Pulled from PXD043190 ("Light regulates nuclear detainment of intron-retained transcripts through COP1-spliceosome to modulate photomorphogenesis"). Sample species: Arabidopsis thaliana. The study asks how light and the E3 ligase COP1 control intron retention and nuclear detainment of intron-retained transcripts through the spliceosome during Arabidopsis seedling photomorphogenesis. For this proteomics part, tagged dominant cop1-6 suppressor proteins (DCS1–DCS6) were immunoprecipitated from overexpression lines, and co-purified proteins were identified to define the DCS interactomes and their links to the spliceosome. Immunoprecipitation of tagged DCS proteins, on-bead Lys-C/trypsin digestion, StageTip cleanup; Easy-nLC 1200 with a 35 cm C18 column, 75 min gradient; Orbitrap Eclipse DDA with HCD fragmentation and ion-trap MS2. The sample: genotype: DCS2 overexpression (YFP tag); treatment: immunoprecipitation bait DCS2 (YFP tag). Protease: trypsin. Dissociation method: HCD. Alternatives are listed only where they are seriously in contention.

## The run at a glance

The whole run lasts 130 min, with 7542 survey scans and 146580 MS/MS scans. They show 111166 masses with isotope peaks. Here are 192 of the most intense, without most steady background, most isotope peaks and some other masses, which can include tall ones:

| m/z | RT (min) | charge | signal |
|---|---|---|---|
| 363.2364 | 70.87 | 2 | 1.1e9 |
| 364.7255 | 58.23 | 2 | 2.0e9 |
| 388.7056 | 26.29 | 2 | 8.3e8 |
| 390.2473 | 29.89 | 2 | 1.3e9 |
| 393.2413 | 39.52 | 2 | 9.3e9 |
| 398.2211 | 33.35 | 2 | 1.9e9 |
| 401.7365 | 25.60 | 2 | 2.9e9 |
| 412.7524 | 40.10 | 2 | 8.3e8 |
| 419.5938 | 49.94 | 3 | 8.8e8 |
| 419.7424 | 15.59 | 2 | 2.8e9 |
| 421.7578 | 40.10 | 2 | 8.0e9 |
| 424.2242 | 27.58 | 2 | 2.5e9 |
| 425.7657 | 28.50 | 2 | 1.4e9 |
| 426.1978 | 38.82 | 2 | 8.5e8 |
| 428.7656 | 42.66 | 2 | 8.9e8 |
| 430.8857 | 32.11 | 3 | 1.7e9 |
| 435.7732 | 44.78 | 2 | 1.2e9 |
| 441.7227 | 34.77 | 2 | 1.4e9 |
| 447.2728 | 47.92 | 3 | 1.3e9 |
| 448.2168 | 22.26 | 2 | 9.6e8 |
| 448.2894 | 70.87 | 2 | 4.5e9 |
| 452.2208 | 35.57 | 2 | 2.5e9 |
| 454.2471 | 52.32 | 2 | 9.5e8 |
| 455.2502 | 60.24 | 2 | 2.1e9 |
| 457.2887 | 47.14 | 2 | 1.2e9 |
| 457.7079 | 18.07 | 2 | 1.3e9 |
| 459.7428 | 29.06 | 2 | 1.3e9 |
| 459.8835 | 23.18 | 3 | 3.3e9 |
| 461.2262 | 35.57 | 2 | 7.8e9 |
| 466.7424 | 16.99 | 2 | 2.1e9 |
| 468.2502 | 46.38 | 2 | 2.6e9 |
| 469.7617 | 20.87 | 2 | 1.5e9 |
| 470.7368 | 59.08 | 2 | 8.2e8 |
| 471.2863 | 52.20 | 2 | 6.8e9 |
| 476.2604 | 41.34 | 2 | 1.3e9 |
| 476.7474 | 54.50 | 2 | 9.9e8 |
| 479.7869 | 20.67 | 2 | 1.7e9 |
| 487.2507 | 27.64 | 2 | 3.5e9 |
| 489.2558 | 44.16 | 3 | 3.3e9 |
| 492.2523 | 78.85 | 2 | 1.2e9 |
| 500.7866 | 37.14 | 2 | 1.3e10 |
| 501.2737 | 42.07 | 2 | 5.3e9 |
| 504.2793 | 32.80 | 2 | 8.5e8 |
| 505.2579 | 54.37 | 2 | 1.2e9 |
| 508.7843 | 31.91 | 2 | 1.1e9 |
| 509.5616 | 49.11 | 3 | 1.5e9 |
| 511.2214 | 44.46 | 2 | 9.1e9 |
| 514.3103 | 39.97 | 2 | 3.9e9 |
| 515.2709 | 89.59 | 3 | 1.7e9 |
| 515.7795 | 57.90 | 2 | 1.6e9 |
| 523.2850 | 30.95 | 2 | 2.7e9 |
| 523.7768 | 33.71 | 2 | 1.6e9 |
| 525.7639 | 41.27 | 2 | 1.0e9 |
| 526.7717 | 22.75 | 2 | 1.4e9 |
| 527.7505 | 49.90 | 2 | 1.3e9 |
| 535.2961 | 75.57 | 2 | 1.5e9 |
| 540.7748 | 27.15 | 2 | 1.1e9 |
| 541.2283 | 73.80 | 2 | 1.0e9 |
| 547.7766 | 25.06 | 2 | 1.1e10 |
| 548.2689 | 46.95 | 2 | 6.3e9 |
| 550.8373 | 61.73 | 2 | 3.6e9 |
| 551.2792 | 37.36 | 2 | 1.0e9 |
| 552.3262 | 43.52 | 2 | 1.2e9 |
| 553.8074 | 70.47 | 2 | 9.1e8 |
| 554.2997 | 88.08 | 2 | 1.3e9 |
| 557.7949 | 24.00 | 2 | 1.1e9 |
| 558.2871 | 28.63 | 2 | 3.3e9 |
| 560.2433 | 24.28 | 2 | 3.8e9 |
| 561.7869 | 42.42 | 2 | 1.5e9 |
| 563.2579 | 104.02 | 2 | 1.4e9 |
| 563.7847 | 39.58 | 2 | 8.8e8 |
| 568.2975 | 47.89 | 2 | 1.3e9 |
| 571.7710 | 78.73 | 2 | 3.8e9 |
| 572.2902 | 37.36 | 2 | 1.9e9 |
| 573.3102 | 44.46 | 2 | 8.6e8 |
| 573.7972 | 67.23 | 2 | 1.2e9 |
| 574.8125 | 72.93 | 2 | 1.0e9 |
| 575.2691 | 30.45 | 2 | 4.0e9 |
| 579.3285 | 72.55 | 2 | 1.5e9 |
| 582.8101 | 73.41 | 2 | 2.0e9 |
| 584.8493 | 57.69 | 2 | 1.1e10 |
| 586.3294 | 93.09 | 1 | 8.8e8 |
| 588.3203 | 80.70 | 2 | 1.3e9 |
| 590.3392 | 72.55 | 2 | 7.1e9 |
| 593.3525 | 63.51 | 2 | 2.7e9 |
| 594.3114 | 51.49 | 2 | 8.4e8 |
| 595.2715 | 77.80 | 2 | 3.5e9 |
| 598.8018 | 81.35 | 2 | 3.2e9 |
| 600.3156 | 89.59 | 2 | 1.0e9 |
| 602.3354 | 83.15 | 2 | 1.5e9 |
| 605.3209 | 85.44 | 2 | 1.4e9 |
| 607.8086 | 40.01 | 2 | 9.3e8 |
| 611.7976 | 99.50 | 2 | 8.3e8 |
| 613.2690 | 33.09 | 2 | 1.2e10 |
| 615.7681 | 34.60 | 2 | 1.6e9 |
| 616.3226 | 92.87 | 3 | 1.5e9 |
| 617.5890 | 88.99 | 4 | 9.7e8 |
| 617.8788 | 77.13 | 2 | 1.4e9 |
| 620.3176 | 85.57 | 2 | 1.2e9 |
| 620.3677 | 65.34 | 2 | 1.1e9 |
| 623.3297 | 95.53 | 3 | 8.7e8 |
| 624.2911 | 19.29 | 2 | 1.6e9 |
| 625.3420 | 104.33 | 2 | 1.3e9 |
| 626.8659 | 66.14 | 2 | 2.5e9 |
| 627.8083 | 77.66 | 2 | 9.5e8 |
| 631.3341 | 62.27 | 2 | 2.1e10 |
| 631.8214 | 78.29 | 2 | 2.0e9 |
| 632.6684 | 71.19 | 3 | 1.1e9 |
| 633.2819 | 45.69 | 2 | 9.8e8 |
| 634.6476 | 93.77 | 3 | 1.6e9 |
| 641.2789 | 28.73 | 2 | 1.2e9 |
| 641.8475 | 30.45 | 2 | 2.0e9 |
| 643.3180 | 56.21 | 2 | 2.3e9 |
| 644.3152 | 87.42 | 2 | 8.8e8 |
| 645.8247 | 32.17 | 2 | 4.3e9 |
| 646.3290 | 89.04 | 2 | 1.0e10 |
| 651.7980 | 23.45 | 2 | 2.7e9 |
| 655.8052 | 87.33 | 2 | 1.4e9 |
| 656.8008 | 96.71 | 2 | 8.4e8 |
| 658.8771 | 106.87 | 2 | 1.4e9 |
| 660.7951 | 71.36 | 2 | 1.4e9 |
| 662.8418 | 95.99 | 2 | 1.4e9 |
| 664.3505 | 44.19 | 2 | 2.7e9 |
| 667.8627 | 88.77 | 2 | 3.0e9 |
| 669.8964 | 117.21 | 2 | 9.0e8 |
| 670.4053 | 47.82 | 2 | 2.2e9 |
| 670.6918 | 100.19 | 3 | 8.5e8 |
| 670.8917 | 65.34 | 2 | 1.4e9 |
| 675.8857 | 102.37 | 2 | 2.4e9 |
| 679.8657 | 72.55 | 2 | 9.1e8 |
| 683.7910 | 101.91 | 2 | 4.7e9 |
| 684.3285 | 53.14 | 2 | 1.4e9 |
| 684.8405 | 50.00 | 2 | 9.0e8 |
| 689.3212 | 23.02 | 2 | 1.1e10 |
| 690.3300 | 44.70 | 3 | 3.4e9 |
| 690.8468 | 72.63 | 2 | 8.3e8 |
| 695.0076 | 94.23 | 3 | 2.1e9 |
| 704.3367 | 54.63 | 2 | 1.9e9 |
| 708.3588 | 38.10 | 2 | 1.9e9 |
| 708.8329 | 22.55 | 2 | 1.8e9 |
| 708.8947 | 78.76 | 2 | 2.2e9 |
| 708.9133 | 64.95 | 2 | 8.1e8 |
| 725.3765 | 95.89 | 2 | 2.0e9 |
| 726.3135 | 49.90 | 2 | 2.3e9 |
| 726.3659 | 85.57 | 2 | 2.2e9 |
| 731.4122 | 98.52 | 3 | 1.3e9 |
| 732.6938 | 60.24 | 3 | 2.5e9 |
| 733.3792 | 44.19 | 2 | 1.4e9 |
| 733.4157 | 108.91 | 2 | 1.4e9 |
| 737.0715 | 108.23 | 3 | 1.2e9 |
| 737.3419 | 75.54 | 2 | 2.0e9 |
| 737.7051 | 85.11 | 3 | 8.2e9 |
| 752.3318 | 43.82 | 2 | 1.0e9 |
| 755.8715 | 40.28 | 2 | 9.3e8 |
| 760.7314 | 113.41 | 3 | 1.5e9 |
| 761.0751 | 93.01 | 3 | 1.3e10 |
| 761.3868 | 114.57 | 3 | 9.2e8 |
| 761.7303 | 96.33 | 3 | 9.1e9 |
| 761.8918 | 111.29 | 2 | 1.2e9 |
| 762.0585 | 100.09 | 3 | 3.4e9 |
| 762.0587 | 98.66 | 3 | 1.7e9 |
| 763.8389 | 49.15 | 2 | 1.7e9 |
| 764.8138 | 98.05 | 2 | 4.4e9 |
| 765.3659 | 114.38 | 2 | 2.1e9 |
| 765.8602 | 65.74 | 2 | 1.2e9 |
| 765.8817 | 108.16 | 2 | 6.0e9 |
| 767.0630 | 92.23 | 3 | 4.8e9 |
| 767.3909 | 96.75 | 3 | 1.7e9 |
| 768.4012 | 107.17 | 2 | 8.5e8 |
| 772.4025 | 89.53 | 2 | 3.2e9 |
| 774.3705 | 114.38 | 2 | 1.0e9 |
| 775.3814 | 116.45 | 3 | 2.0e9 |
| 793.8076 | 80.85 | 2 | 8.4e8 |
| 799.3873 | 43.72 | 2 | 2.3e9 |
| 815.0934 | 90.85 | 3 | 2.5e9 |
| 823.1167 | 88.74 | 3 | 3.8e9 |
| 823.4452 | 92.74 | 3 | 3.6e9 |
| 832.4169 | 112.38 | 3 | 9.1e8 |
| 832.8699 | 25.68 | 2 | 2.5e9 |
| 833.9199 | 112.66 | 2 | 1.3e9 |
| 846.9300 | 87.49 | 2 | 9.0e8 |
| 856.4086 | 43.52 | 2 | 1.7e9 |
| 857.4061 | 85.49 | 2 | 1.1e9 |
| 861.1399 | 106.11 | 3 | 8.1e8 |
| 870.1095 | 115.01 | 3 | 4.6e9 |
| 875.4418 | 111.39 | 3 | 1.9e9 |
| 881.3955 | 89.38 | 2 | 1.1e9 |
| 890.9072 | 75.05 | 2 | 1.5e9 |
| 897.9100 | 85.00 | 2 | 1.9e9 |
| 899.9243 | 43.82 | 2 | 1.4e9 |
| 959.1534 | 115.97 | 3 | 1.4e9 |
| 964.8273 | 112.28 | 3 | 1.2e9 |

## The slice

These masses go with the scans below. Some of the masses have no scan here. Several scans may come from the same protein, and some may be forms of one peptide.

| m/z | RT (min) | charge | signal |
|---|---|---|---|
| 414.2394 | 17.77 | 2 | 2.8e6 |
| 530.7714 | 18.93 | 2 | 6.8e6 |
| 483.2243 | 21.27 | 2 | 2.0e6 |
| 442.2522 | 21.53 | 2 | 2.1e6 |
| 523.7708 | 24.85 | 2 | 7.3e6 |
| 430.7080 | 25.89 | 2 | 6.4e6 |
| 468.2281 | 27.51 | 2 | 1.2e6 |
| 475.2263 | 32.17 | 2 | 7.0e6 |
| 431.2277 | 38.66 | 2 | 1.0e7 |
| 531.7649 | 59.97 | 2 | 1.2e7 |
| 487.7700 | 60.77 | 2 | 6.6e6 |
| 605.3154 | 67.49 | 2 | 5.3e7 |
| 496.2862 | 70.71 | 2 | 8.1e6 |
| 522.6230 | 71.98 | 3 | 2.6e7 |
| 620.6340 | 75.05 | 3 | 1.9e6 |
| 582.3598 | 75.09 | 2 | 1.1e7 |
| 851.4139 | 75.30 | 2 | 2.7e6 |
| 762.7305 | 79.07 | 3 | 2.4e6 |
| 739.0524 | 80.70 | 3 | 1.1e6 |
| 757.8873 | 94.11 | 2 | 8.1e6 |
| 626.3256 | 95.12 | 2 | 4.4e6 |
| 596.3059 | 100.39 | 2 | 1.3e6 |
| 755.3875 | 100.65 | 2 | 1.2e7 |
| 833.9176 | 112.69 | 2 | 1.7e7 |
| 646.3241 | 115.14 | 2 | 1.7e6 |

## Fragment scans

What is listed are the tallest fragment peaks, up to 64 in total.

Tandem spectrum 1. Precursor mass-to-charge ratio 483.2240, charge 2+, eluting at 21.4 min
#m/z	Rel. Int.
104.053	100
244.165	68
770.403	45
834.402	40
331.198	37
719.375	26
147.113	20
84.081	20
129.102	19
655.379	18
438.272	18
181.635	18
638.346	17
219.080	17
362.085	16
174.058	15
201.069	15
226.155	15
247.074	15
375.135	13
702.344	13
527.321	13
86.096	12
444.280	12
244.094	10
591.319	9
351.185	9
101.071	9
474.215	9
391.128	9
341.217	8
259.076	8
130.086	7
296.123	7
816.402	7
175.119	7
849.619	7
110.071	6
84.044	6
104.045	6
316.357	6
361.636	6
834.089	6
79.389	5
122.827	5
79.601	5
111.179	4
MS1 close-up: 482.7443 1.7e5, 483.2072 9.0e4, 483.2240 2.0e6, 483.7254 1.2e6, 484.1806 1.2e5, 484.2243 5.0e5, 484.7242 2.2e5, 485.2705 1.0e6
Putative peptide: MDQM[Oxidation]LSPK, 0.99
Interpreted peaks:
* 84.044 = Imm-Q-NH3
* 84.081 = Imm-K-NH3
* 86.096 = Imm-L/I
* 101.071 = Imm-Q
* 104.053 = Imm-M
* 129.102 = y1-H2O
* 130.086 = y1-NH3
* 147.113 = y1
* 219.080 = a2
* 226.155 = y2-H2O
* 244.094 = int. DQ
* 244.165 = y2
* 247.074 = b2
* 331.198 = y3
* 351.185 = y6-H2O²⁺
* 375.135 = b3
* 391.128 = int. DQM[Oxidation]
* 444.280 = y4
* 474.215 = parent-H2O²⁺
* 527.321 = y5-CH4SO
* 591.319 = y5
* 655.379 = y6-CH4SO
* 702.344 = y6-NH3
* 719.375 = y6
* 770.403 = y7-CH4SO
* 834.402 = y7

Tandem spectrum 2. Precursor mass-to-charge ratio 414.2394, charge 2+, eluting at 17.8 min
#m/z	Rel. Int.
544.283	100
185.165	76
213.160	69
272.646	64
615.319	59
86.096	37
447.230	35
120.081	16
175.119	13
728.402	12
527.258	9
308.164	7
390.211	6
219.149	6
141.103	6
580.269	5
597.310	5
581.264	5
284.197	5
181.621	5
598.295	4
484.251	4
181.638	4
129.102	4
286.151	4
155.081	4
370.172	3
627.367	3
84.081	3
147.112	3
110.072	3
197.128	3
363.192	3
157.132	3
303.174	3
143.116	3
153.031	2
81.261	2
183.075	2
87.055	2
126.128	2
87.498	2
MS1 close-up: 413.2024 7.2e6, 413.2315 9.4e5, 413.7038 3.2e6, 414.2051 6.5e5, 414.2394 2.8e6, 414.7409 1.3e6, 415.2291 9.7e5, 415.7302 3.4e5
Putative peptide: VLAPGSQR, 0.90; else VIAPGSQR, 0.10
Mass alone cannot separate the I and L versions.
Interpreted peaks (best match):
* 86.096 = Imm-L/I
* 155.081 = int. PG
* 175.119 = y1
* 185.165 = a2
* 213.160 = b2
* 272.646 = y5²⁺
* 284.197 = b3
* 286.151 = y2-NH3
* 303.174 = y2
* 308.164 = y6²⁺
* 370.172 = int. PGSQ
* 390.211 = y3
* 447.230 = y4
* 527.258 = y5-NH3
* 544.283 = y5
* 597.310 = y6-H2O
* 598.295 = y6-NH3
* 615.319 = y6
* 728.402 = y7

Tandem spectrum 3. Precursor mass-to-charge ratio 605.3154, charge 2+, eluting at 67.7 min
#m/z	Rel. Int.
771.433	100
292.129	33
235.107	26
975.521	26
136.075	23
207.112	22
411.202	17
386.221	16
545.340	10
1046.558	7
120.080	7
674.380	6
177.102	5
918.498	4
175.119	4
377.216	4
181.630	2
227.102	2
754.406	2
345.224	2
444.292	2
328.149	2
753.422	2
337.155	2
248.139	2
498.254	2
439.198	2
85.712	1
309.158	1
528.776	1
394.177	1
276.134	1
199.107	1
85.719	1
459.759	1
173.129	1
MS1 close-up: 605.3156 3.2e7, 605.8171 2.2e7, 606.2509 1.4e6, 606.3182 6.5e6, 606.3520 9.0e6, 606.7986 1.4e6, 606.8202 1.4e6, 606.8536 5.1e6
Putative peptide: YAGFPETVAVR, 0.99
Interpreted peaks:
* 120.080 = Imm-F
* 136.075 = Imm-Y
* 175.119 = y1
* 199.107 = int. PE-CO
* 207.112 = a2
* 227.102 = int. PE
* 235.107 = b2
* 276.134 = int. AGF
* 292.129 = b3
* 328.149 = int. PET
* 345.224 = y3
* 377.216 = y7-H2O²⁺
* 386.221 = y7²⁺
* 411.202 = a4
* 439.198 = b4
* 444.292 = y4
* 459.759 = y8²⁺
* 498.254 = int. PETVA
* 545.340 = y5
* 674.380 = y6
* 753.422 = y7-H2O
* 754.406 = y7-NH3
* 771.433 = y7
* 918.498 = y8
* 975.521 = y9
* 1046.558 = y10

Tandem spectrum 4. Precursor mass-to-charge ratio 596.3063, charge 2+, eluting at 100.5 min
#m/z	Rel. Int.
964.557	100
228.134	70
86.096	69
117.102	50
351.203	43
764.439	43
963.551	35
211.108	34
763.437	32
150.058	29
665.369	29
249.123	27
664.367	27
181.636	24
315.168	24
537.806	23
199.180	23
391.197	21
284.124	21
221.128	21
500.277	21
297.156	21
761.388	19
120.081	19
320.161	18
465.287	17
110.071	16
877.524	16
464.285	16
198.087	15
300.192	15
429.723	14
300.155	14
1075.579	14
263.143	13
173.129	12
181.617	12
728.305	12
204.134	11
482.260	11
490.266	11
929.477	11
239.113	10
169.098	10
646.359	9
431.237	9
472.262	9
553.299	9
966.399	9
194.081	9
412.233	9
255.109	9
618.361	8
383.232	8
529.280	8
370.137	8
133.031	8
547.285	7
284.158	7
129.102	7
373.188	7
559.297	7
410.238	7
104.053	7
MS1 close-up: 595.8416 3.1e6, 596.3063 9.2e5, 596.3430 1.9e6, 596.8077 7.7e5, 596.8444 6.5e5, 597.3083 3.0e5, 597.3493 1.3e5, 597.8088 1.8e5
Putative peptide: TFAAVGVDPAIM, 0.99
Interpreted peaks:
* 86.096 = Imm-L/I
* 104.053 = Imm-M
* 120.081 = Imm-F
* 150.058 = y1
* 221.128 = a2
* 228.134 = int. AVG
* 249.123 = b2
* 263.143 = y2
* 284.124 = int. DPA
* 320.161 = b3
* 373.188 = b4-H2O
* 391.197 = b4
* 431.237 = y4
* 472.262 = b5-H2O
* 490.266 = b5
* 529.280 = b6-H2O
* 547.285 = b6
* 618.361 = a7
* 646.359 = b7
* 761.388 = b8
* 929.477 = b10

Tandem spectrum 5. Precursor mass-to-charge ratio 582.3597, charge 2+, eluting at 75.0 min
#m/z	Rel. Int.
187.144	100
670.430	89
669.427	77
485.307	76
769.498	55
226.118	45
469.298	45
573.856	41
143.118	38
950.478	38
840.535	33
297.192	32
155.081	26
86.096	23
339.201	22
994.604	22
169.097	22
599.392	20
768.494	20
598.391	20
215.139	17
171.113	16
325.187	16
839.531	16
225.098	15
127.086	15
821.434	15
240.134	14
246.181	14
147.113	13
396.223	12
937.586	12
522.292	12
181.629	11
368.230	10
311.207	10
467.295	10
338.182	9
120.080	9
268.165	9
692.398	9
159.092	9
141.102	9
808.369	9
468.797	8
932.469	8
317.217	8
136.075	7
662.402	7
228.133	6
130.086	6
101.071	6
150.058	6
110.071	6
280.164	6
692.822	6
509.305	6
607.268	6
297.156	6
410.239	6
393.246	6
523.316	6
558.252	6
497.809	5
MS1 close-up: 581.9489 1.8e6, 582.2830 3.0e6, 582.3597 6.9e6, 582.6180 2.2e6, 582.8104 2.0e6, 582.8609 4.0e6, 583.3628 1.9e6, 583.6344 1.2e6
Putative peptide: GIGPAVAIPAAVK, 0.99
Interpreted peaks:
* 86.096 = Imm-L/I
* 130.086 = y1-NH3
* 143.118 = a2
* 147.113 = y1
* 171.113 = b2
* 226.118 = int. GPA
* 228.133 = b3
* 240.134 = int. PAA
* 246.181 = y2
* 268.165 = int. IGP
* 297.192 = a4
* 317.217 = y3
* 325.187 = b4
* 339.201 = int. IGPA
* 368.230 = a5
* 396.223 = b5
* 468.797 = y10²⁺
* 485.307 = y5
* 598.391 = y6
* 669.427 = y7
* 768.494 = y8
* 839.531 = y9

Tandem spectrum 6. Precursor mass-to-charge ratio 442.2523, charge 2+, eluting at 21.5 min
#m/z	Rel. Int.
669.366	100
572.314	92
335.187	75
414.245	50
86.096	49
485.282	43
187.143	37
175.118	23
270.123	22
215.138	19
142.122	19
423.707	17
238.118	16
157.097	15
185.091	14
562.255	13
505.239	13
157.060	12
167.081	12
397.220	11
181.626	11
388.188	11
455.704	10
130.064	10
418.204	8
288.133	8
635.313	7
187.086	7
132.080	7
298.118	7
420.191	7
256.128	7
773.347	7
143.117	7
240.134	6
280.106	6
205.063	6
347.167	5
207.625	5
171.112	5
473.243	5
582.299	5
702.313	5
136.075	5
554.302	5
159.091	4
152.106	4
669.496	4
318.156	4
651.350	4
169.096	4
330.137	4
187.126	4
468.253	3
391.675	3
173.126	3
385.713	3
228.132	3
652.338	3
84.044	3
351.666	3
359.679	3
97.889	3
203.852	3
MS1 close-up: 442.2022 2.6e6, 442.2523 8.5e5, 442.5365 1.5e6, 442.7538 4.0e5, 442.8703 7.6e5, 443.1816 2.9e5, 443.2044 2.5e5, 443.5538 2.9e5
Putative peptide: ITPSAPAAR, 0.99
Interpreted peaks:
* 86.096 = Imm-L/I
* 157.097 = int. PS-CO
* 167.081 = int. PS-H2O
* 169.096 = int. AP
* 175.118 = y1
* 185.091 = int. PS
* 187.143 = a2
* 207.625 = y4²⁺
* 215.138 = b2
* 238.118 = int. PSA-H2O
* 240.134 = int. APA
* 256.128 = int. PSA
* 335.187 = y7²⁺
* 385.713 = y8²⁺
* 397.220 = y4-NH3
* 414.245 = y4
* 468.253 = y5-NH3
* 485.282 = y5
* 554.302 = y6-H2O
* 572.314 = y6
* 651.350 = y7-H2O
* 652.338 = y7-NH3
* 669.366 = y7

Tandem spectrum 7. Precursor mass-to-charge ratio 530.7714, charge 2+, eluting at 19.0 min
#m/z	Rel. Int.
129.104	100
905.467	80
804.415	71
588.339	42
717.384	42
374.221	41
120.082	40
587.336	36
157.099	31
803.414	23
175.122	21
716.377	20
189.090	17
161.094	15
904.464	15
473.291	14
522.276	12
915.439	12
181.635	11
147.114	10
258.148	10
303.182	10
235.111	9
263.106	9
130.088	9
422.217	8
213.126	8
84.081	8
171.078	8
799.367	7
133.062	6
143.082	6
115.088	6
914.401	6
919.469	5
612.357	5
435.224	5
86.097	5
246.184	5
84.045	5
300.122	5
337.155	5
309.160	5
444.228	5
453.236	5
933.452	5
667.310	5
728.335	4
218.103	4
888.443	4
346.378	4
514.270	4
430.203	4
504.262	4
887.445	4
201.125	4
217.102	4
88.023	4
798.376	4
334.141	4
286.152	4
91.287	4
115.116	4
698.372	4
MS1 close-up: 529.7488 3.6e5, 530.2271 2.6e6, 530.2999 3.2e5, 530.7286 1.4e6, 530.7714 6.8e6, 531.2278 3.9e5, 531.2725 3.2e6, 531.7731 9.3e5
Putative peptide: GVTSENVAQR, 0.99
Interpreted peaks:
* 84.045 = Imm-E-H2O
* 129.104 = a2
* 157.099 = b2
* 175.122 = y1
* 258.148 = b3
* 286.152 = y2-NH3
* 303.182 = y2
* 374.221 = y3
* 430.203 = int. SENV
* 444.228 = y8-NH3²⁺
* 473.291 = y4
* 587.336 = y5
* 698.372 = y6-H2O
* 716.377 = y6
* 803.414 = y7
* 887.445 = y8-NH3
* 888.443 = y8-NH3 13C
* 904.464 = y8

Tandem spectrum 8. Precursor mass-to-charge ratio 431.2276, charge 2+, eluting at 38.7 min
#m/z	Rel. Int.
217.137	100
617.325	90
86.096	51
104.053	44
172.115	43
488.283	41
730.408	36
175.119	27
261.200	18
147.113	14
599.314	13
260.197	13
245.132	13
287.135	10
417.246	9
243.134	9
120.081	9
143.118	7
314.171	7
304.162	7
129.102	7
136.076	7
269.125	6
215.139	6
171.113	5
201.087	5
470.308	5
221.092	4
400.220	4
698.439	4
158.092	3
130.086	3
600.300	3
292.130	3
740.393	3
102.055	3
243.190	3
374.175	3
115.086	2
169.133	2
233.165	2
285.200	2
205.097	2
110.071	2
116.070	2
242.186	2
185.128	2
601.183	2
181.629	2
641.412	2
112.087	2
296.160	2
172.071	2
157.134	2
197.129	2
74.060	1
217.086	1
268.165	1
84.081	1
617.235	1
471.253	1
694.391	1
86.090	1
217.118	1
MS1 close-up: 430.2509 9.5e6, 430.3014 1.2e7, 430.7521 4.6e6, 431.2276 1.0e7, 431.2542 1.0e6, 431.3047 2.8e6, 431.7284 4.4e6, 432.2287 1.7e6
Putative peptide: MLEAIER, 0.99
Interpreted peaks:
* 86.096 = Imm-L/I
* 102.055 = Imm-E
* 104.053 = Imm-M
* 112.087 = Imm-R-NH3
* 157.134 = int. AI-CO
* 158.092 = y1-NH3
* 175.119 = y1
* 185.128 = int. AI
* 201.087 = int. EA
* 215.139 = int. LE-CO
* 217.137 = a2
* 243.134 = int. LE
* 245.132 = b2
* 287.135 = y2-NH3
* 296.160 = int. LEA-H2O
* 304.162 = y2
* 314.171 = int. LEA
* 374.175 = b3
* 400.220 = y3-NH3
* 417.246 = y3
* 471.253 = y4-NH3
* 488.283 = y4
* 599.314 = y5-H2O
* 600.300 = y5-NH3
* 617.325 = y5
* 730.408 = y6

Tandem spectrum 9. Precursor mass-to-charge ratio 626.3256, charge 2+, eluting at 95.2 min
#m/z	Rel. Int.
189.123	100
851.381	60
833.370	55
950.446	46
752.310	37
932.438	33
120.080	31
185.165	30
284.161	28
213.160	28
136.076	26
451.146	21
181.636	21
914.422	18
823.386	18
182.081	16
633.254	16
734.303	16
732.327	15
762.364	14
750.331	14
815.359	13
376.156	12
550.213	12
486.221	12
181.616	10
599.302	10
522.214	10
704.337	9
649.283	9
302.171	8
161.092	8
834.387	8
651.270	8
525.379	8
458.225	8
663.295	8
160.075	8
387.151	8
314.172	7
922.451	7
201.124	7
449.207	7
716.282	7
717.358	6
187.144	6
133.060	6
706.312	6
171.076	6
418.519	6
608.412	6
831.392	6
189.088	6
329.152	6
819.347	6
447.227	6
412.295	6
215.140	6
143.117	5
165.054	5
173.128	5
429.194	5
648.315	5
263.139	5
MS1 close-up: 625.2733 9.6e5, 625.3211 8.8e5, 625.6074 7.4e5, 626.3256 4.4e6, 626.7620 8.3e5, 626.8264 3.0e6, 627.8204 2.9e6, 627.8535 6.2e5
Putative peptide: TSLYGDDVVIVA, 0.99
Interpreted peaks:
* 136.076 = Imm-Y
* 161.092 = a2
* 171.076 = b2-H2O
* 173.128 = int. SL-CO
* 185.165 = int. VI-CO
* 189.088 = b2
* 189.123 = y2
* 201.124 = int. SL
* 213.160 = int. VI
* 284.161 = b3-H2O
* 302.171 = b3
* 314.172 = int. DVV
* 387.151 = int. GDDV
* 447.227 = b4-H2O
* 451.146 = int. YGDD
* 734.303 = b7-H2O
* 752.310 = b7
* 823.386 = a8
* 833.370 = b8-H2O
* 851.381 = b8
* 922.451 = a9
* 932.438 = b9-H2O
* 950.446 = b9

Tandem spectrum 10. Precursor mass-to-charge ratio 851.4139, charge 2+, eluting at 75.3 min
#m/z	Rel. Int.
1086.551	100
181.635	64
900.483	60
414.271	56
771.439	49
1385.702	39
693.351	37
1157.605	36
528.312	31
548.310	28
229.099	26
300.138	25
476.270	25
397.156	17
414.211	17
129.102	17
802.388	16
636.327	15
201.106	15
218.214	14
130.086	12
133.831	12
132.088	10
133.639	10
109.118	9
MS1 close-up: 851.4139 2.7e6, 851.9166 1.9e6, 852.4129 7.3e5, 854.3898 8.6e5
Putative peptide: TTNPMAWEGSVNPAVK, 0.90
Interpreted peaks:
* 129.102 = y1-H2O
* 130.086 = y1-NH3
* 300.138 = int. PMA
* 414.271 = y4
* 528.312 = y5
* 693.351 = y13²⁺
* 771.439 = y8
* 900.483 = y9
* 1086.551 = y10
* 1157.605 = y11
* 1385.702 = y13

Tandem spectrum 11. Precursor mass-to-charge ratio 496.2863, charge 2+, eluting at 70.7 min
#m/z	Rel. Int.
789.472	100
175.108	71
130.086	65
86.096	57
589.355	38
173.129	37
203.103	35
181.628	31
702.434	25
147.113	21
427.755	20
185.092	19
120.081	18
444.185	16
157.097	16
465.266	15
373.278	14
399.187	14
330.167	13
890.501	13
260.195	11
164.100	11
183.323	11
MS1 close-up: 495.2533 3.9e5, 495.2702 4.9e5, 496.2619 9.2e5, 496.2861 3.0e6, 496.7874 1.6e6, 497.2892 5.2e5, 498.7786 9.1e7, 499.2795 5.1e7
Putative peptide: TTSLSELLK, 0.99
Interpreted peaks:
* 86.096 = Imm-L/I
* 130.086 = y1-NH3
* 147.113 = y1
* 175.108 = a2
* 185.092 = b2-H2O
* 203.103 = b2
* 260.195 = y2
* 330.167 = int. LSE
* 373.278 = y3
* 589.355 = y5
* 702.434 = y6
* 789.472 = y7

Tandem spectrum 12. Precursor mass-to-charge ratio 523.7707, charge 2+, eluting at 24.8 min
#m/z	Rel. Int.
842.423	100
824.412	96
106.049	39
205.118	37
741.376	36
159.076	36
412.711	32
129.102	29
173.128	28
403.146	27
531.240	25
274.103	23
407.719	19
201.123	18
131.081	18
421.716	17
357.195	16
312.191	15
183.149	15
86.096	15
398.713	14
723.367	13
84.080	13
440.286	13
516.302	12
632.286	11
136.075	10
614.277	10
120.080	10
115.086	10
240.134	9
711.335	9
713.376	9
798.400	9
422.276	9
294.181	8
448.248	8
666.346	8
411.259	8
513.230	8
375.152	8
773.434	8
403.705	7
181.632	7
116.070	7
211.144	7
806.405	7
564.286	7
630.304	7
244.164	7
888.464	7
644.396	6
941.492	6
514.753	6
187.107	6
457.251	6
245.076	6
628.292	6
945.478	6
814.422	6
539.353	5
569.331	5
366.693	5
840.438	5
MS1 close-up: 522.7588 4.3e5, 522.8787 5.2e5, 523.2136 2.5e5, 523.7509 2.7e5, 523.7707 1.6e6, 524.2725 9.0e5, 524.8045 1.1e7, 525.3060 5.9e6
Putative peptide: TGDEKPITVS, 0.99
Interpreted peaks:
* 84.080 = Imm-K-NH3
* 86.096 = Imm-L/I
* 106.049 = y1
* 131.081 = a2
* 159.076 = b2
* 173.128 = int. TV-CO
* 183.149 = int. PI-CO
* 187.107 = y2-H2O
* 201.123 = int. TV
* 205.118 = y2
* 211.144 = int. PI
* 245.076 = int. DE
* 274.103 = b3
* 294.181 = int. PIT-H2O
* 312.191 = int. PIT
* 375.152 = a4
* 403.146 = b4
* 411.259 = int. PITV
* 412.711 = b8-H2O²⁺
* 421.716 = b8²⁺
* 440.286 = int. KPIT
* 513.230 = b5-H2O
* 516.302 = y5
* 531.240 = b5
* 628.292 = b6
* 644.396 = y6
* 713.376 = a7
* 723.367 = b7-H2O
* 741.376 = b7
* 773.434 = y7
* 824.412 = b8-H2O
* 842.423 = b8
* 888.464 = y8
* 941.492 = b9
* 945.478 = y9

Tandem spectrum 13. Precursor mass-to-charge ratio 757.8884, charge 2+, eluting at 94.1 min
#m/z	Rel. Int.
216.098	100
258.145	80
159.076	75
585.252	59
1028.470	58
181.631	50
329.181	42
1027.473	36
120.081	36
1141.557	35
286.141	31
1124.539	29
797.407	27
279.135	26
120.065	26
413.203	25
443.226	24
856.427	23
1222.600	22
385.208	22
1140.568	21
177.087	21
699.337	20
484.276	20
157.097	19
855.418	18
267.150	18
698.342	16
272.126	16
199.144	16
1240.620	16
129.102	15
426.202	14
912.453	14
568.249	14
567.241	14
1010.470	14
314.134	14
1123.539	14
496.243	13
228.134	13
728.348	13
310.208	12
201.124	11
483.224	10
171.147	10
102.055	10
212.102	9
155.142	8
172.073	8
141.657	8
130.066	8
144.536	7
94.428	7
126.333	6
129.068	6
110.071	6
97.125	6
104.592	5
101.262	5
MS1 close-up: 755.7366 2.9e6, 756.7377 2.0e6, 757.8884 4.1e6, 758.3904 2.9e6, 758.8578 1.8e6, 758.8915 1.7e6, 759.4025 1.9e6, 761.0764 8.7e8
Putative peptide: TNLNPSEVGDIVVGT, 0.99
Interpreted peaks:
* 102.055 = y1-H2O
* 120.065 = y1
* 159.076 = y2-H2O
* 177.087 = y2
* 216.098 = b2
* 258.145 = y3-H2O
* 272.126 = int. VGD
* 286.141 = int. EVG
* 314.134 = int. PSE
* 329.181 = b3
* 385.208 = int. VGDI
* 413.203 = int. PSEV
* 426.202 = b4-NH3
* 443.226 = b4
* 585.252 = int. PSEVGD
* 855.418 = b8
* 912.453 = b9
* 1027.473 = b10
* 1123.539 = b11-NH3
* 1140.568 = b11
* 1222.600 = b12-NH3

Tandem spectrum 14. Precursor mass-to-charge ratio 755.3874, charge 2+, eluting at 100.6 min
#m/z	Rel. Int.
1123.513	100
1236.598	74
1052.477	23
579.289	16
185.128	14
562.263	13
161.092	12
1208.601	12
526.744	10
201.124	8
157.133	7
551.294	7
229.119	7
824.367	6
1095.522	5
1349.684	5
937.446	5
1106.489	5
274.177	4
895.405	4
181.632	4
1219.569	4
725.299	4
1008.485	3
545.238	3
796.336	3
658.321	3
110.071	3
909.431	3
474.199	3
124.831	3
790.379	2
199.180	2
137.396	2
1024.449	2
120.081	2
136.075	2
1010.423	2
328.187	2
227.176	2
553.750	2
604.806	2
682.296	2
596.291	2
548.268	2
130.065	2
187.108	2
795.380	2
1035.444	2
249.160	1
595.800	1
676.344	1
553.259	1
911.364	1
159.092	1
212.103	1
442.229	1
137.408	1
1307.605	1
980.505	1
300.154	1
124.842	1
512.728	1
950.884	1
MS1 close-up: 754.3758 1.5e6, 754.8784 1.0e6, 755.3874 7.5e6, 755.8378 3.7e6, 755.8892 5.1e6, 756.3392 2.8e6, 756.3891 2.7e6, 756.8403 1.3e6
Putative peptide: DLVNHPNFDAIIAA, 0.99
Interpreted peaks:
* 110.071 = Imm-H
* 120.081 = Imm-F
* 157.133 = int. AI-CO
* 161.092 = y2
* 185.128 = int. AI
* 199.180 = int. II-CO
* 201.124 = a2
* 212.103 = int. PN
* 227.176 = int. II
* 229.119 = b2
* 274.177 = y3
* 300.154 = int. DAI
* 328.187 = b3
* 442.229 = b4
* 474.199 = int. PNFD
* 526.744 = b9²⁺
* 545.238 = int. PNFDA
* 551.294 = a5
* 553.259 = b10-H2O²⁺
* 553.750 = b10-NH3²⁺
* 562.263 = b10²⁺
* 579.289 = b5
* 658.321 = b6-H2O
* 676.344 = b6
* 790.379 = b7
* 937.446 = b8
* 1035.444 = b9-NH3
* 1052.477 = b9
* 1095.522 = a10
* 1106.489 = b10-NH3
* 1123.513 = b10
* 1208.601 = a11
* 1219.569 = b11-NH3
* 1236.598 = b11
* 1349.684 = b12

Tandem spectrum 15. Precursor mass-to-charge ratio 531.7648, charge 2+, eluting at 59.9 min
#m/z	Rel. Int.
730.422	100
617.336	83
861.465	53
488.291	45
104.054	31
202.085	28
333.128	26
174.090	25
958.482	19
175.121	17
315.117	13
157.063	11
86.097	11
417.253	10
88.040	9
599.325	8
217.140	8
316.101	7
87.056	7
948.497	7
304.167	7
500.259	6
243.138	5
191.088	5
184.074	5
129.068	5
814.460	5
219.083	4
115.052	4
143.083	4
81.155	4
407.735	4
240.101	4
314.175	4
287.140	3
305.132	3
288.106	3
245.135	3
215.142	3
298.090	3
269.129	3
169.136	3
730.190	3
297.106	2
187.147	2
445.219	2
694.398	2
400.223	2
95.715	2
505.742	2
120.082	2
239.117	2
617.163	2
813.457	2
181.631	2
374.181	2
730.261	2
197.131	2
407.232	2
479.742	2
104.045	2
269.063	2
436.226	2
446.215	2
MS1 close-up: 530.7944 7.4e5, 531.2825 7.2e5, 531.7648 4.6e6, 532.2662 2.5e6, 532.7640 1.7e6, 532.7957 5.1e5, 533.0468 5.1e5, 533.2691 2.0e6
Compared with scan 8, this peptide measures about 201.07 Da heavier. The peaks in common include that scan's y1, y2, y3, y4, y5 and y6. Moved by the same mass: scan 8's b2 to 446.215 (b4 here).
Putative peptide: NSMLEAIER, 0.99
Interpreted peaks:
* 86.097 = Imm-L/I
* 87.056 = a1
* 104.054 = Imm-M
* 174.090 = a2
* 175.121 = y1
* 184.074 = b2-H2O
* 191.088 = int. SM-CO
* 202.085 = b2
* 215.142 = int. LE-CO
* 217.140 = int. ML-CO
* 219.083 = int. SM
* 243.138 = int. LE
* 245.135 = int. ML
* 287.140 = y2-NH3
* 304.167 = y2
* 305.132 = a3
* 314.175 = int. LEA
* 315.117 = b3-H2O
* 316.101 = b3-NH3
* 333.128 = b3
* 374.181 = int. MLE
* 400.223 = y3-NH3
* 417.253 = y3
* 445.219 = int. MLEA
* 446.215 = b4
* 488.291 = y4
* 599.325 = y5-H2O
* 617.336 = y5
* 730.422 = y6
* 861.465 = y7
* 948.497 = y8

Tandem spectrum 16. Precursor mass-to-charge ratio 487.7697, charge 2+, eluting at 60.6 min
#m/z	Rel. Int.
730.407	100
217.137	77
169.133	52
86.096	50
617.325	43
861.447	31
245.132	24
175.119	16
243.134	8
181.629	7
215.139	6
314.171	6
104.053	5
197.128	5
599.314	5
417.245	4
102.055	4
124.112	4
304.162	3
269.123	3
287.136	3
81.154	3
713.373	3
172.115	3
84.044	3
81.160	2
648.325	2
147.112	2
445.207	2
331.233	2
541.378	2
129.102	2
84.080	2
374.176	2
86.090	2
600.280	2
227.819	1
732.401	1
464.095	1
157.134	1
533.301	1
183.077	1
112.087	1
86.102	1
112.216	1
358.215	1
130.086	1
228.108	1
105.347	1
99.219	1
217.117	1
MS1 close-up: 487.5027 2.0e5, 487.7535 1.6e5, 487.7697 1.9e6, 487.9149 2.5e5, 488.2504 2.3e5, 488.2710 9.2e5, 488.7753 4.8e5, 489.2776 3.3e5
Relative to scan 8, this peptide measures about 113.08 Da heavier. Recurring here: that scan's y1, y2, y3, y5 and y6. Shifted by that mass: scan 8's b2 to 358.215 (b3 here).
Putative peptide: IMLEAIER, 0.99
Interpreted peaks:
* 84.044 = Imm-E-H2O
* 86.096 = Imm-L/I
* 102.055 = Imm-E
* 104.053 = Imm-M
* 112.087 = Imm-R-NH3
* 175.119 = y1
* 215.139 = int. LE-CO
* 217.137 = a2
* 243.134 = int. LE
* 245.132 = b2
* 287.136 = y2-NH3
* 304.162 = y2
* 314.171 = int. LEA
* 358.215 = b3
* 374.176 = int. MLE
* 417.245 = y3
* 599.314 = y5-H2O
* 617.325 = y5
* 730.407 = y6
* 861.447 = y7

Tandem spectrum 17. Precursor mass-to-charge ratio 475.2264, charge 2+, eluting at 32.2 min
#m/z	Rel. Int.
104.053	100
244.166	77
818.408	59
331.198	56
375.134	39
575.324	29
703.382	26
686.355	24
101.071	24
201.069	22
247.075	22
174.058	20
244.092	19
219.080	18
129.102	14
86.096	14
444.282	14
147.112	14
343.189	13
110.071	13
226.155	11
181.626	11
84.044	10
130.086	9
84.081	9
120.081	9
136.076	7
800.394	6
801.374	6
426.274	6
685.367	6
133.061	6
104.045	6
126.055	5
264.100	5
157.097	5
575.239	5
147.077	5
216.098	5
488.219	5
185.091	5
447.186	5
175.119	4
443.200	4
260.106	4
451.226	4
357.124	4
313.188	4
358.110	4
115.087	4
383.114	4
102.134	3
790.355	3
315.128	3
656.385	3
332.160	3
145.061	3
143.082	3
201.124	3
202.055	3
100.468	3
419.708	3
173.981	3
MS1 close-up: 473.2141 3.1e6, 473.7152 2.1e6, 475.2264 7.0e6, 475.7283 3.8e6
Against scan 1, this peptide measures about 16.00 Da lighter. Shared peaks include scan 1's b2, b3, y1, y2, y3 and y4. Moved by the same mass: scan 1's y5 to 575.324, y6 to 703.382, y7 to 818.408.
Putative peptide: MDQMLSPK, 0.99
Interpreted peaks:
* 84.044 = Imm-Q-NH3
* 84.081 = Imm-K-NH3
* 86.096 = Imm-L/I
* 101.071 = Imm-Q
* 104.053 = Imm-M
* 129.102 = y1-H2O
* 130.086 = y1-NH3
* 147.112 = y1
* 157.097 = int. SP-CO
* 185.091 = int. SP
* 201.124 = int. LS
* 216.098 = int. DQ-CO
* 219.080 = a2
* 226.155 = y2-H2O
* 244.092 = int. DQ
* 244.166 = y2
* 247.075 = b2
* 260.106 = int. QM
* 313.188 = y3-H2O
* 331.198 = y3
* 343.189 = y6-H2O²⁺
* 357.124 = b3-H2O
* 358.110 = b3-NH3
* 375.134 = b3
* 426.274 = y4-H2O
* 444.282 = y4
* 488.219 = int. DQML
* 575.324 = y5
* 685.367 = y6-H2O
* 686.355 = y6-NH3
* 703.382 = y6
* 800.394 = y7-H2O
* 801.374 = y7-NH3
* 818.408 = y7

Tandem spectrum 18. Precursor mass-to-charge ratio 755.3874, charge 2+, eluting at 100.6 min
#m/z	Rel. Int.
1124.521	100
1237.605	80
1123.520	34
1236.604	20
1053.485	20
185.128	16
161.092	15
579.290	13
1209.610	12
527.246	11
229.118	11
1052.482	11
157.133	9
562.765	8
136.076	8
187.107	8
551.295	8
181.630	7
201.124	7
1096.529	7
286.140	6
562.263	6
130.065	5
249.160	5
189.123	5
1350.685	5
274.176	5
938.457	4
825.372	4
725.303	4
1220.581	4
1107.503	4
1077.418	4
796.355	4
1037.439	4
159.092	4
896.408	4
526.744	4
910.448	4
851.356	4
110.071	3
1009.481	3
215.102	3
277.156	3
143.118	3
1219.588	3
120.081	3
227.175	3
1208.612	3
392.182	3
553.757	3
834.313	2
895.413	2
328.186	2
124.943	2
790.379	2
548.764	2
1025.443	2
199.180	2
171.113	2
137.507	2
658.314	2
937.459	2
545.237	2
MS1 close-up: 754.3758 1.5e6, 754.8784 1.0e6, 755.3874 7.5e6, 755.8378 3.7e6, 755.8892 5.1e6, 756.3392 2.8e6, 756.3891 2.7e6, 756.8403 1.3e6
Same precursor as scan 14 and at about the same time. Shared peaks include scan 14's b8, b9, b9²⁺, b10, b10²⁺, b11, y2 and y3.
Putative peptide: DLVNHPNFDAIIAA, 0.99
Interpreted peaks:
* 110.071 = Imm-H
* 120.081 = Imm-F
* 161.092 = y2
* 201.124 = a2
* 229.118 = b2
* 274.176 = y3
* 328.186 = b3
* 526.744 = b9²⁺
* 545.237 = int. PNFDA
* 551.295 = a5
* 562.263 = b10²⁺
* 579.290 = b5
* 790.379 = b7
* 937.459 = b8
* 1052.482 = b9
* 1123.520 = b10
* 1208.612 = a11
* 1236.604 = b11

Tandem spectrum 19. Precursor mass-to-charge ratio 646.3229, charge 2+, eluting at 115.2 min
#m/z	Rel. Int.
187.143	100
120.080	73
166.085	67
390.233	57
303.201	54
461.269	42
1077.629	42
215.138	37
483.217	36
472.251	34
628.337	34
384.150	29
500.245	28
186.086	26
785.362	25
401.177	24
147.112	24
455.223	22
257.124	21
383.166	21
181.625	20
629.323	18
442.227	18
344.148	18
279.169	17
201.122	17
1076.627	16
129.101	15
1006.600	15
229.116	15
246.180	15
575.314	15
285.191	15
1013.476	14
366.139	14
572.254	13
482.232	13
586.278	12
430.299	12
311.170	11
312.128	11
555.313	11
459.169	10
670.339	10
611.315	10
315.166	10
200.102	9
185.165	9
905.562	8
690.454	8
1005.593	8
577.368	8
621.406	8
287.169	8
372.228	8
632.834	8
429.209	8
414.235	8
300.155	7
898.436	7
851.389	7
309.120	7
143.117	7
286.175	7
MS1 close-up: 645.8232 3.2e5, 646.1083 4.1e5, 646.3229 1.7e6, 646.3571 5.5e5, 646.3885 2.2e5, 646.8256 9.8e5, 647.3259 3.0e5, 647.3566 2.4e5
Putative peptide: AAGLELDDIDLF, 0.99
Interpreted peaks:
* 120.080 = Imm-F
* 166.085 = y1
* 200.102 = b3
* 279.169 = y2
* 414.235 = a5
* 442.227 = b5
* 555.313 = b6
* 670.339 = b7
* 785.362 = b8
* 898.436 = b9
* 1013.476 = b10

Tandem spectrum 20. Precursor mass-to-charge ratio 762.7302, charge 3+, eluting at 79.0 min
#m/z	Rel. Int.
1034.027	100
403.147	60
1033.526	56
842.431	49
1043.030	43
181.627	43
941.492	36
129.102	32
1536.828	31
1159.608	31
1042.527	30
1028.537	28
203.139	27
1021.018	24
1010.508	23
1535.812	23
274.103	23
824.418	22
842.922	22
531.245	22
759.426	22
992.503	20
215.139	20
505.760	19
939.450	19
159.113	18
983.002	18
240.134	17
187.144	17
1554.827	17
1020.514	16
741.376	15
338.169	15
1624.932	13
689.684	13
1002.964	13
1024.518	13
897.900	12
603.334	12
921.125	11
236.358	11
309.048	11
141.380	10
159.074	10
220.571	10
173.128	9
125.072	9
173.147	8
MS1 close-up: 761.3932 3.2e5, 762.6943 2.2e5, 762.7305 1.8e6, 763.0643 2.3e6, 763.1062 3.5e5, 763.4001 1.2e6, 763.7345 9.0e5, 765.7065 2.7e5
Against scan 12, the neutral mass is about 1239.64 Da heavier. Shared peaks include that scan's b2, b3, b4, b5, b7, b8 and b9.
Putative peptide: TGDEKPITVSVDDGIRPTTTLA, 0.99
Interpreted peaks:
* 159.074 = b2
* 187.144 = int. IT-CO
* 203.139 = y2
* 215.139 = int. IT
* 274.103 = b3
* 403.147 = b4
* 505.760 = b10-H2O²⁺
* 531.245 = b5
* 603.334 = y6
* 741.376 = b7
* 759.426 = y7
* 824.418 = b8-H2O
* 842.431 = b8
* 941.492 = b9
* 983.002 = b19-H2O²⁺
* 1010.508 = b10-H2O
* 1028.537 = b10
* 1033.526 = b20-H2O²⁺
* 1034.027 = b20-NH3²⁺
* 1042.527 = b20²⁺
* 1043.030 = b20²⁺ 13C
* 1159.608 = y11

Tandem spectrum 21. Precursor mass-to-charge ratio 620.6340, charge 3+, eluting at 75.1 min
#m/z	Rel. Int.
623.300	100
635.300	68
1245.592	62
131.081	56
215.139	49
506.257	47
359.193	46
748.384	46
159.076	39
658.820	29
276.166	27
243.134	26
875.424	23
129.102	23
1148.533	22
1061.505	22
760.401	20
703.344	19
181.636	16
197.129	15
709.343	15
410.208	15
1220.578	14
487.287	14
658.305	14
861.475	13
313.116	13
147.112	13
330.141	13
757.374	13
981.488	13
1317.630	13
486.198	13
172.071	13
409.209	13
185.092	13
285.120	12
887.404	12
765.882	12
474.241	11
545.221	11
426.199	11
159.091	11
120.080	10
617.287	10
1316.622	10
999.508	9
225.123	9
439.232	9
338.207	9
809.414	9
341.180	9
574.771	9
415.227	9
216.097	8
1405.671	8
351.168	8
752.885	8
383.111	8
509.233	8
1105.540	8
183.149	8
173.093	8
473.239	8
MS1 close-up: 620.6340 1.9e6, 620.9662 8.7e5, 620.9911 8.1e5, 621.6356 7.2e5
Putative peptide: SAGNLTAPSWDSWKPDK, 0.99
Interpreted peaks:
* 129.102 = y1-H2O
* 131.081 = a2
* 147.112 = y1
* 159.076 = b2
* 159.091 = Imm-W
* 172.071 = int. GN
* 173.093 = int. TA
* 185.092 = int. PS
* 197.129 = int. LT-H2O
* 215.139 = int. LT
* 216.097 = b3
* 313.116 = b4-NH3
* 330.141 = b4
* 341.180 = y3-H2O
* 359.193 = y3
* 426.199 = b5-NH3
* 486.198 = int. PSWD
* 487.287 = y4
* 574.771 = y9²⁺
* 623.300 = y10²⁺
* 658.820 = y11²⁺
* 709.343 = y12²⁺
* 757.374 = y13-NH3²⁺
* 760.401 = y6
* 765.882 = y13²⁺
* 875.424 = y7
* 1061.505 = y8
* 1148.533 = y9
* 1245.592 = y10
* 1316.622 = y11
* 1317.630 = y11 13C

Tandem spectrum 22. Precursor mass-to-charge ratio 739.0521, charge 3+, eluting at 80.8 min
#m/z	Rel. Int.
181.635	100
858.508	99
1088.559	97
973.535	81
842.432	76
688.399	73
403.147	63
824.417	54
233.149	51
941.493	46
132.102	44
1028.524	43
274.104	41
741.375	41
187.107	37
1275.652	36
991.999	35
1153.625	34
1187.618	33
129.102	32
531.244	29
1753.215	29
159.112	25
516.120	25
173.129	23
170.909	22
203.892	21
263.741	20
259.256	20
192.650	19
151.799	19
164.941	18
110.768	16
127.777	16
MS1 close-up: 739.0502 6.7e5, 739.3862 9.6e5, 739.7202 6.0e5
Against scan 20, the neutral mass is about 71.03 Da lighter. The peaks in common include that scan's b3, b4, b5, b7, b8, b9 and b10. Moved by the same mass: that scan's y2 to 132.102 (y1 here), y7 to 688.399 (y6 here), y11 to 1088.559 (y10 here).
Putative peptide: TGDEKPITVSVDDGIRPTTTL, 0.99
Interpreted peaks:
* 132.102 = y1
* 159.112 = int. VS-CO
* 187.107 = int. VS
* 233.149 = y2
* 274.104 = b3
* 403.147 = b4
* 531.244 = b5
* 688.399 = y6
* 741.375 = b7
* 824.417 = b8-H2O
* 842.432 = b8
* 858.508 = y8
* 941.493 = b9
* 973.535 = y9
* 991.999 = b19²⁺
* 1028.524 = b10
* 1088.559 = y10
* 1187.618 = y11

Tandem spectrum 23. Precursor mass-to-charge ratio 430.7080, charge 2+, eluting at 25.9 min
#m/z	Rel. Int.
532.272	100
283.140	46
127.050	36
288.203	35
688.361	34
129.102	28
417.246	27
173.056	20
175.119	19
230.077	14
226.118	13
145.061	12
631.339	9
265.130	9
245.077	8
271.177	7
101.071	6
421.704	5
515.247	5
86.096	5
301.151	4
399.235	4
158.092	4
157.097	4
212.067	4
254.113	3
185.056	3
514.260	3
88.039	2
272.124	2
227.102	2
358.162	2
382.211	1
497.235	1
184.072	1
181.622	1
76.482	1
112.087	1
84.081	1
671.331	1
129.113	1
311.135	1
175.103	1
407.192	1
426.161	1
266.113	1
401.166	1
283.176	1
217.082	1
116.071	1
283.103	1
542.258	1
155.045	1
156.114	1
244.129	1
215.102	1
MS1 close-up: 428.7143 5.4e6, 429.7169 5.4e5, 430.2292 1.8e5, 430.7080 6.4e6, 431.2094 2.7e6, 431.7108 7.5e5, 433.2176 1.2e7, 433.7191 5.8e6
Putative peptide: GDGVDELR, 0.99
Interpreted peaks:
* 86.096 = Imm-L/I
* 88.039 = Imm-D
* 112.087 = Imm-R-NH3
* 129.102 = int. GV-CO
* 129.113 = Imm-R
* 145.061 = a2
* 155.045 = b2-H2O
* 157.097 = int. GV
* 158.092 = y1-NH3
* 173.056 = b2
* 175.119 = y1
* 212.067 = b3-H2O
* 215.102 = int. VD
* 217.082 = int. DE-CO
* 230.077 = b3
* 245.077 = int. DE
* 271.177 = y2-NH3
* 272.124 = int. DGV
* 288.203 = y2
* 311.135 = b4-H2O
* 358.162 = int. DEL
* 399.235 = y3-H2O
* 401.166 = int. GVDE
* 417.246 = y3
* 421.704 = parent-H2O²⁺
* 426.161 = b5-H2O
* 514.260 = y4-H2O
* 515.247 = y4-NH3
* 532.272 = y4
* 631.339 = y5
* 671.331 = y6-NH3
* 688.361 = y6

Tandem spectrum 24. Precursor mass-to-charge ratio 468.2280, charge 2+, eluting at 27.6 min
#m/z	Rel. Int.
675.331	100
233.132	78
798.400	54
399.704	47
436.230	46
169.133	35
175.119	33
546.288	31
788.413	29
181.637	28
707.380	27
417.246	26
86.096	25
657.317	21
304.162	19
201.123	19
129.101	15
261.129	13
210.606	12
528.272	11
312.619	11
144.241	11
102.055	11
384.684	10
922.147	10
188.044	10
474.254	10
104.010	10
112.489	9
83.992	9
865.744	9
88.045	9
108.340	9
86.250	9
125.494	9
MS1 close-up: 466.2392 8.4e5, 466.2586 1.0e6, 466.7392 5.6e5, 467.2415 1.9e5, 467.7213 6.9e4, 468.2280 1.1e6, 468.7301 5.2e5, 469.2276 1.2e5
Putative peptide: M[Oxidation]LEEIER, 0.99
Interpreted peaks:
* 86.096 = Imm-L/I
* 102.055 = Imm-E
* 175.119 = y1
* 233.132 = a2
* 261.129 = b2
* 304.162 = y2
* 417.246 = y3
* 436.230 = parent-CH4SO²⁺
* 546.288 = y4
* 657.317 = y5-H2O
* 675.331 = y5
* 788.413 = y6

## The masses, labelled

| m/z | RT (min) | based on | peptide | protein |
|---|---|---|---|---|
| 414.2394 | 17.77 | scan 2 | VLAPGSQR | PED1 (or a close relative) |
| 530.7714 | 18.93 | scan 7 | GVTSENVAQR | PED1 |
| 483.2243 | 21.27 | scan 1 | MDQM[Oxidation]LSPK | HPP transmembrane region domain-containing protein (Q8LAK4) |
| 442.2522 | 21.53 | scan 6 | ITPSAPAAR | HPP transmembrane region domain-containing protein (Q8LAK4) |
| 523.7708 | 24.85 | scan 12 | TGDEKPITVS | PED1 (or a close relative) |
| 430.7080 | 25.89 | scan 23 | GDGVDELR | PED1 |
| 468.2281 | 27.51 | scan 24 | M[Oxidation]LEEIER | NAI2 (or a close relative) |
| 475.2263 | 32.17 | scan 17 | MDQMLSPK | HPP transmembrane region domain-containing protein (Q8LAK4) |
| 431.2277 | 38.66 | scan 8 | MLEAIER | NAI2 (or a close relative) |
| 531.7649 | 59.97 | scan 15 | NSMLEAIER | NAI2 |
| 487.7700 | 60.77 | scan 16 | IMLEAIER | NAI2 |
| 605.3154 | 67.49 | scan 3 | YAGFPETVAVR | PED1 |
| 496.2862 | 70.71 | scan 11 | TTSLSELLK | NAI2 |
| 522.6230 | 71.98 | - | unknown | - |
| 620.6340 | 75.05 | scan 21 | SAGNLTAPSWDSWKPDK | HPP transmembrane region domain-containing protein (Q8LAK4) |
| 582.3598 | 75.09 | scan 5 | GIGPAVAIPAAVK | PED1 |
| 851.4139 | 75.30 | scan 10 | TTNPMAWEGSVNPAVK | PED1 |
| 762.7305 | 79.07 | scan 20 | TGDEKPITVSVDDGIRPTTTLA | PED1 |
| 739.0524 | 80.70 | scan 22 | TGDEKPITVSVDDGIRPTTTL | PED1 |
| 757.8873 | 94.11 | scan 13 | TNLNPSEVGDIVVGT | PED1 |
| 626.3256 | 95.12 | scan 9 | TSLYGDDVVIVA | PED1 |
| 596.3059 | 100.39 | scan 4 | TFAAVGVDPAIM | PED1 |
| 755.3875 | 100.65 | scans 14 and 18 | DLVNHPNFDAIIAA | NAI2 |
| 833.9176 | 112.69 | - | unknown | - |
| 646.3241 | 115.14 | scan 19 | AAGLELDDIDLF | PED1 |

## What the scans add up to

- Scans 1, 6, 17 and 21: 3 peptides of HPP transmembrane region domain-containing protein (Q8LAK4). These scans cover residues 67-83, 112-119 and 137-145 of its 243 residues.
- Scans 2, 3, 4, 5, 7, 9, 10, 12, 13, 19, 20, 22 and 23: 13 peptides of 3-ketoacyl-CoA thiolase 2, peroxisomal (PED1, Q56WD9). These scans cover residues 45-56, 90-112, 122-132, 169-184, 197-206, 250-271, 322-358 and 439-446 of its 462 residues. 2 of the peptides could also come from a close relative.
- Scans 8, 11, 14, 15, 16, 18 and 24: 6 peptides of TSA1-like protein (NAI2, Q9LSB4). These scans cover residues 151-157, 227-233, 379-387, 419-426, 604-617 and 719-727 of its 772 residues. 2 of the peptides could also come from a close relative.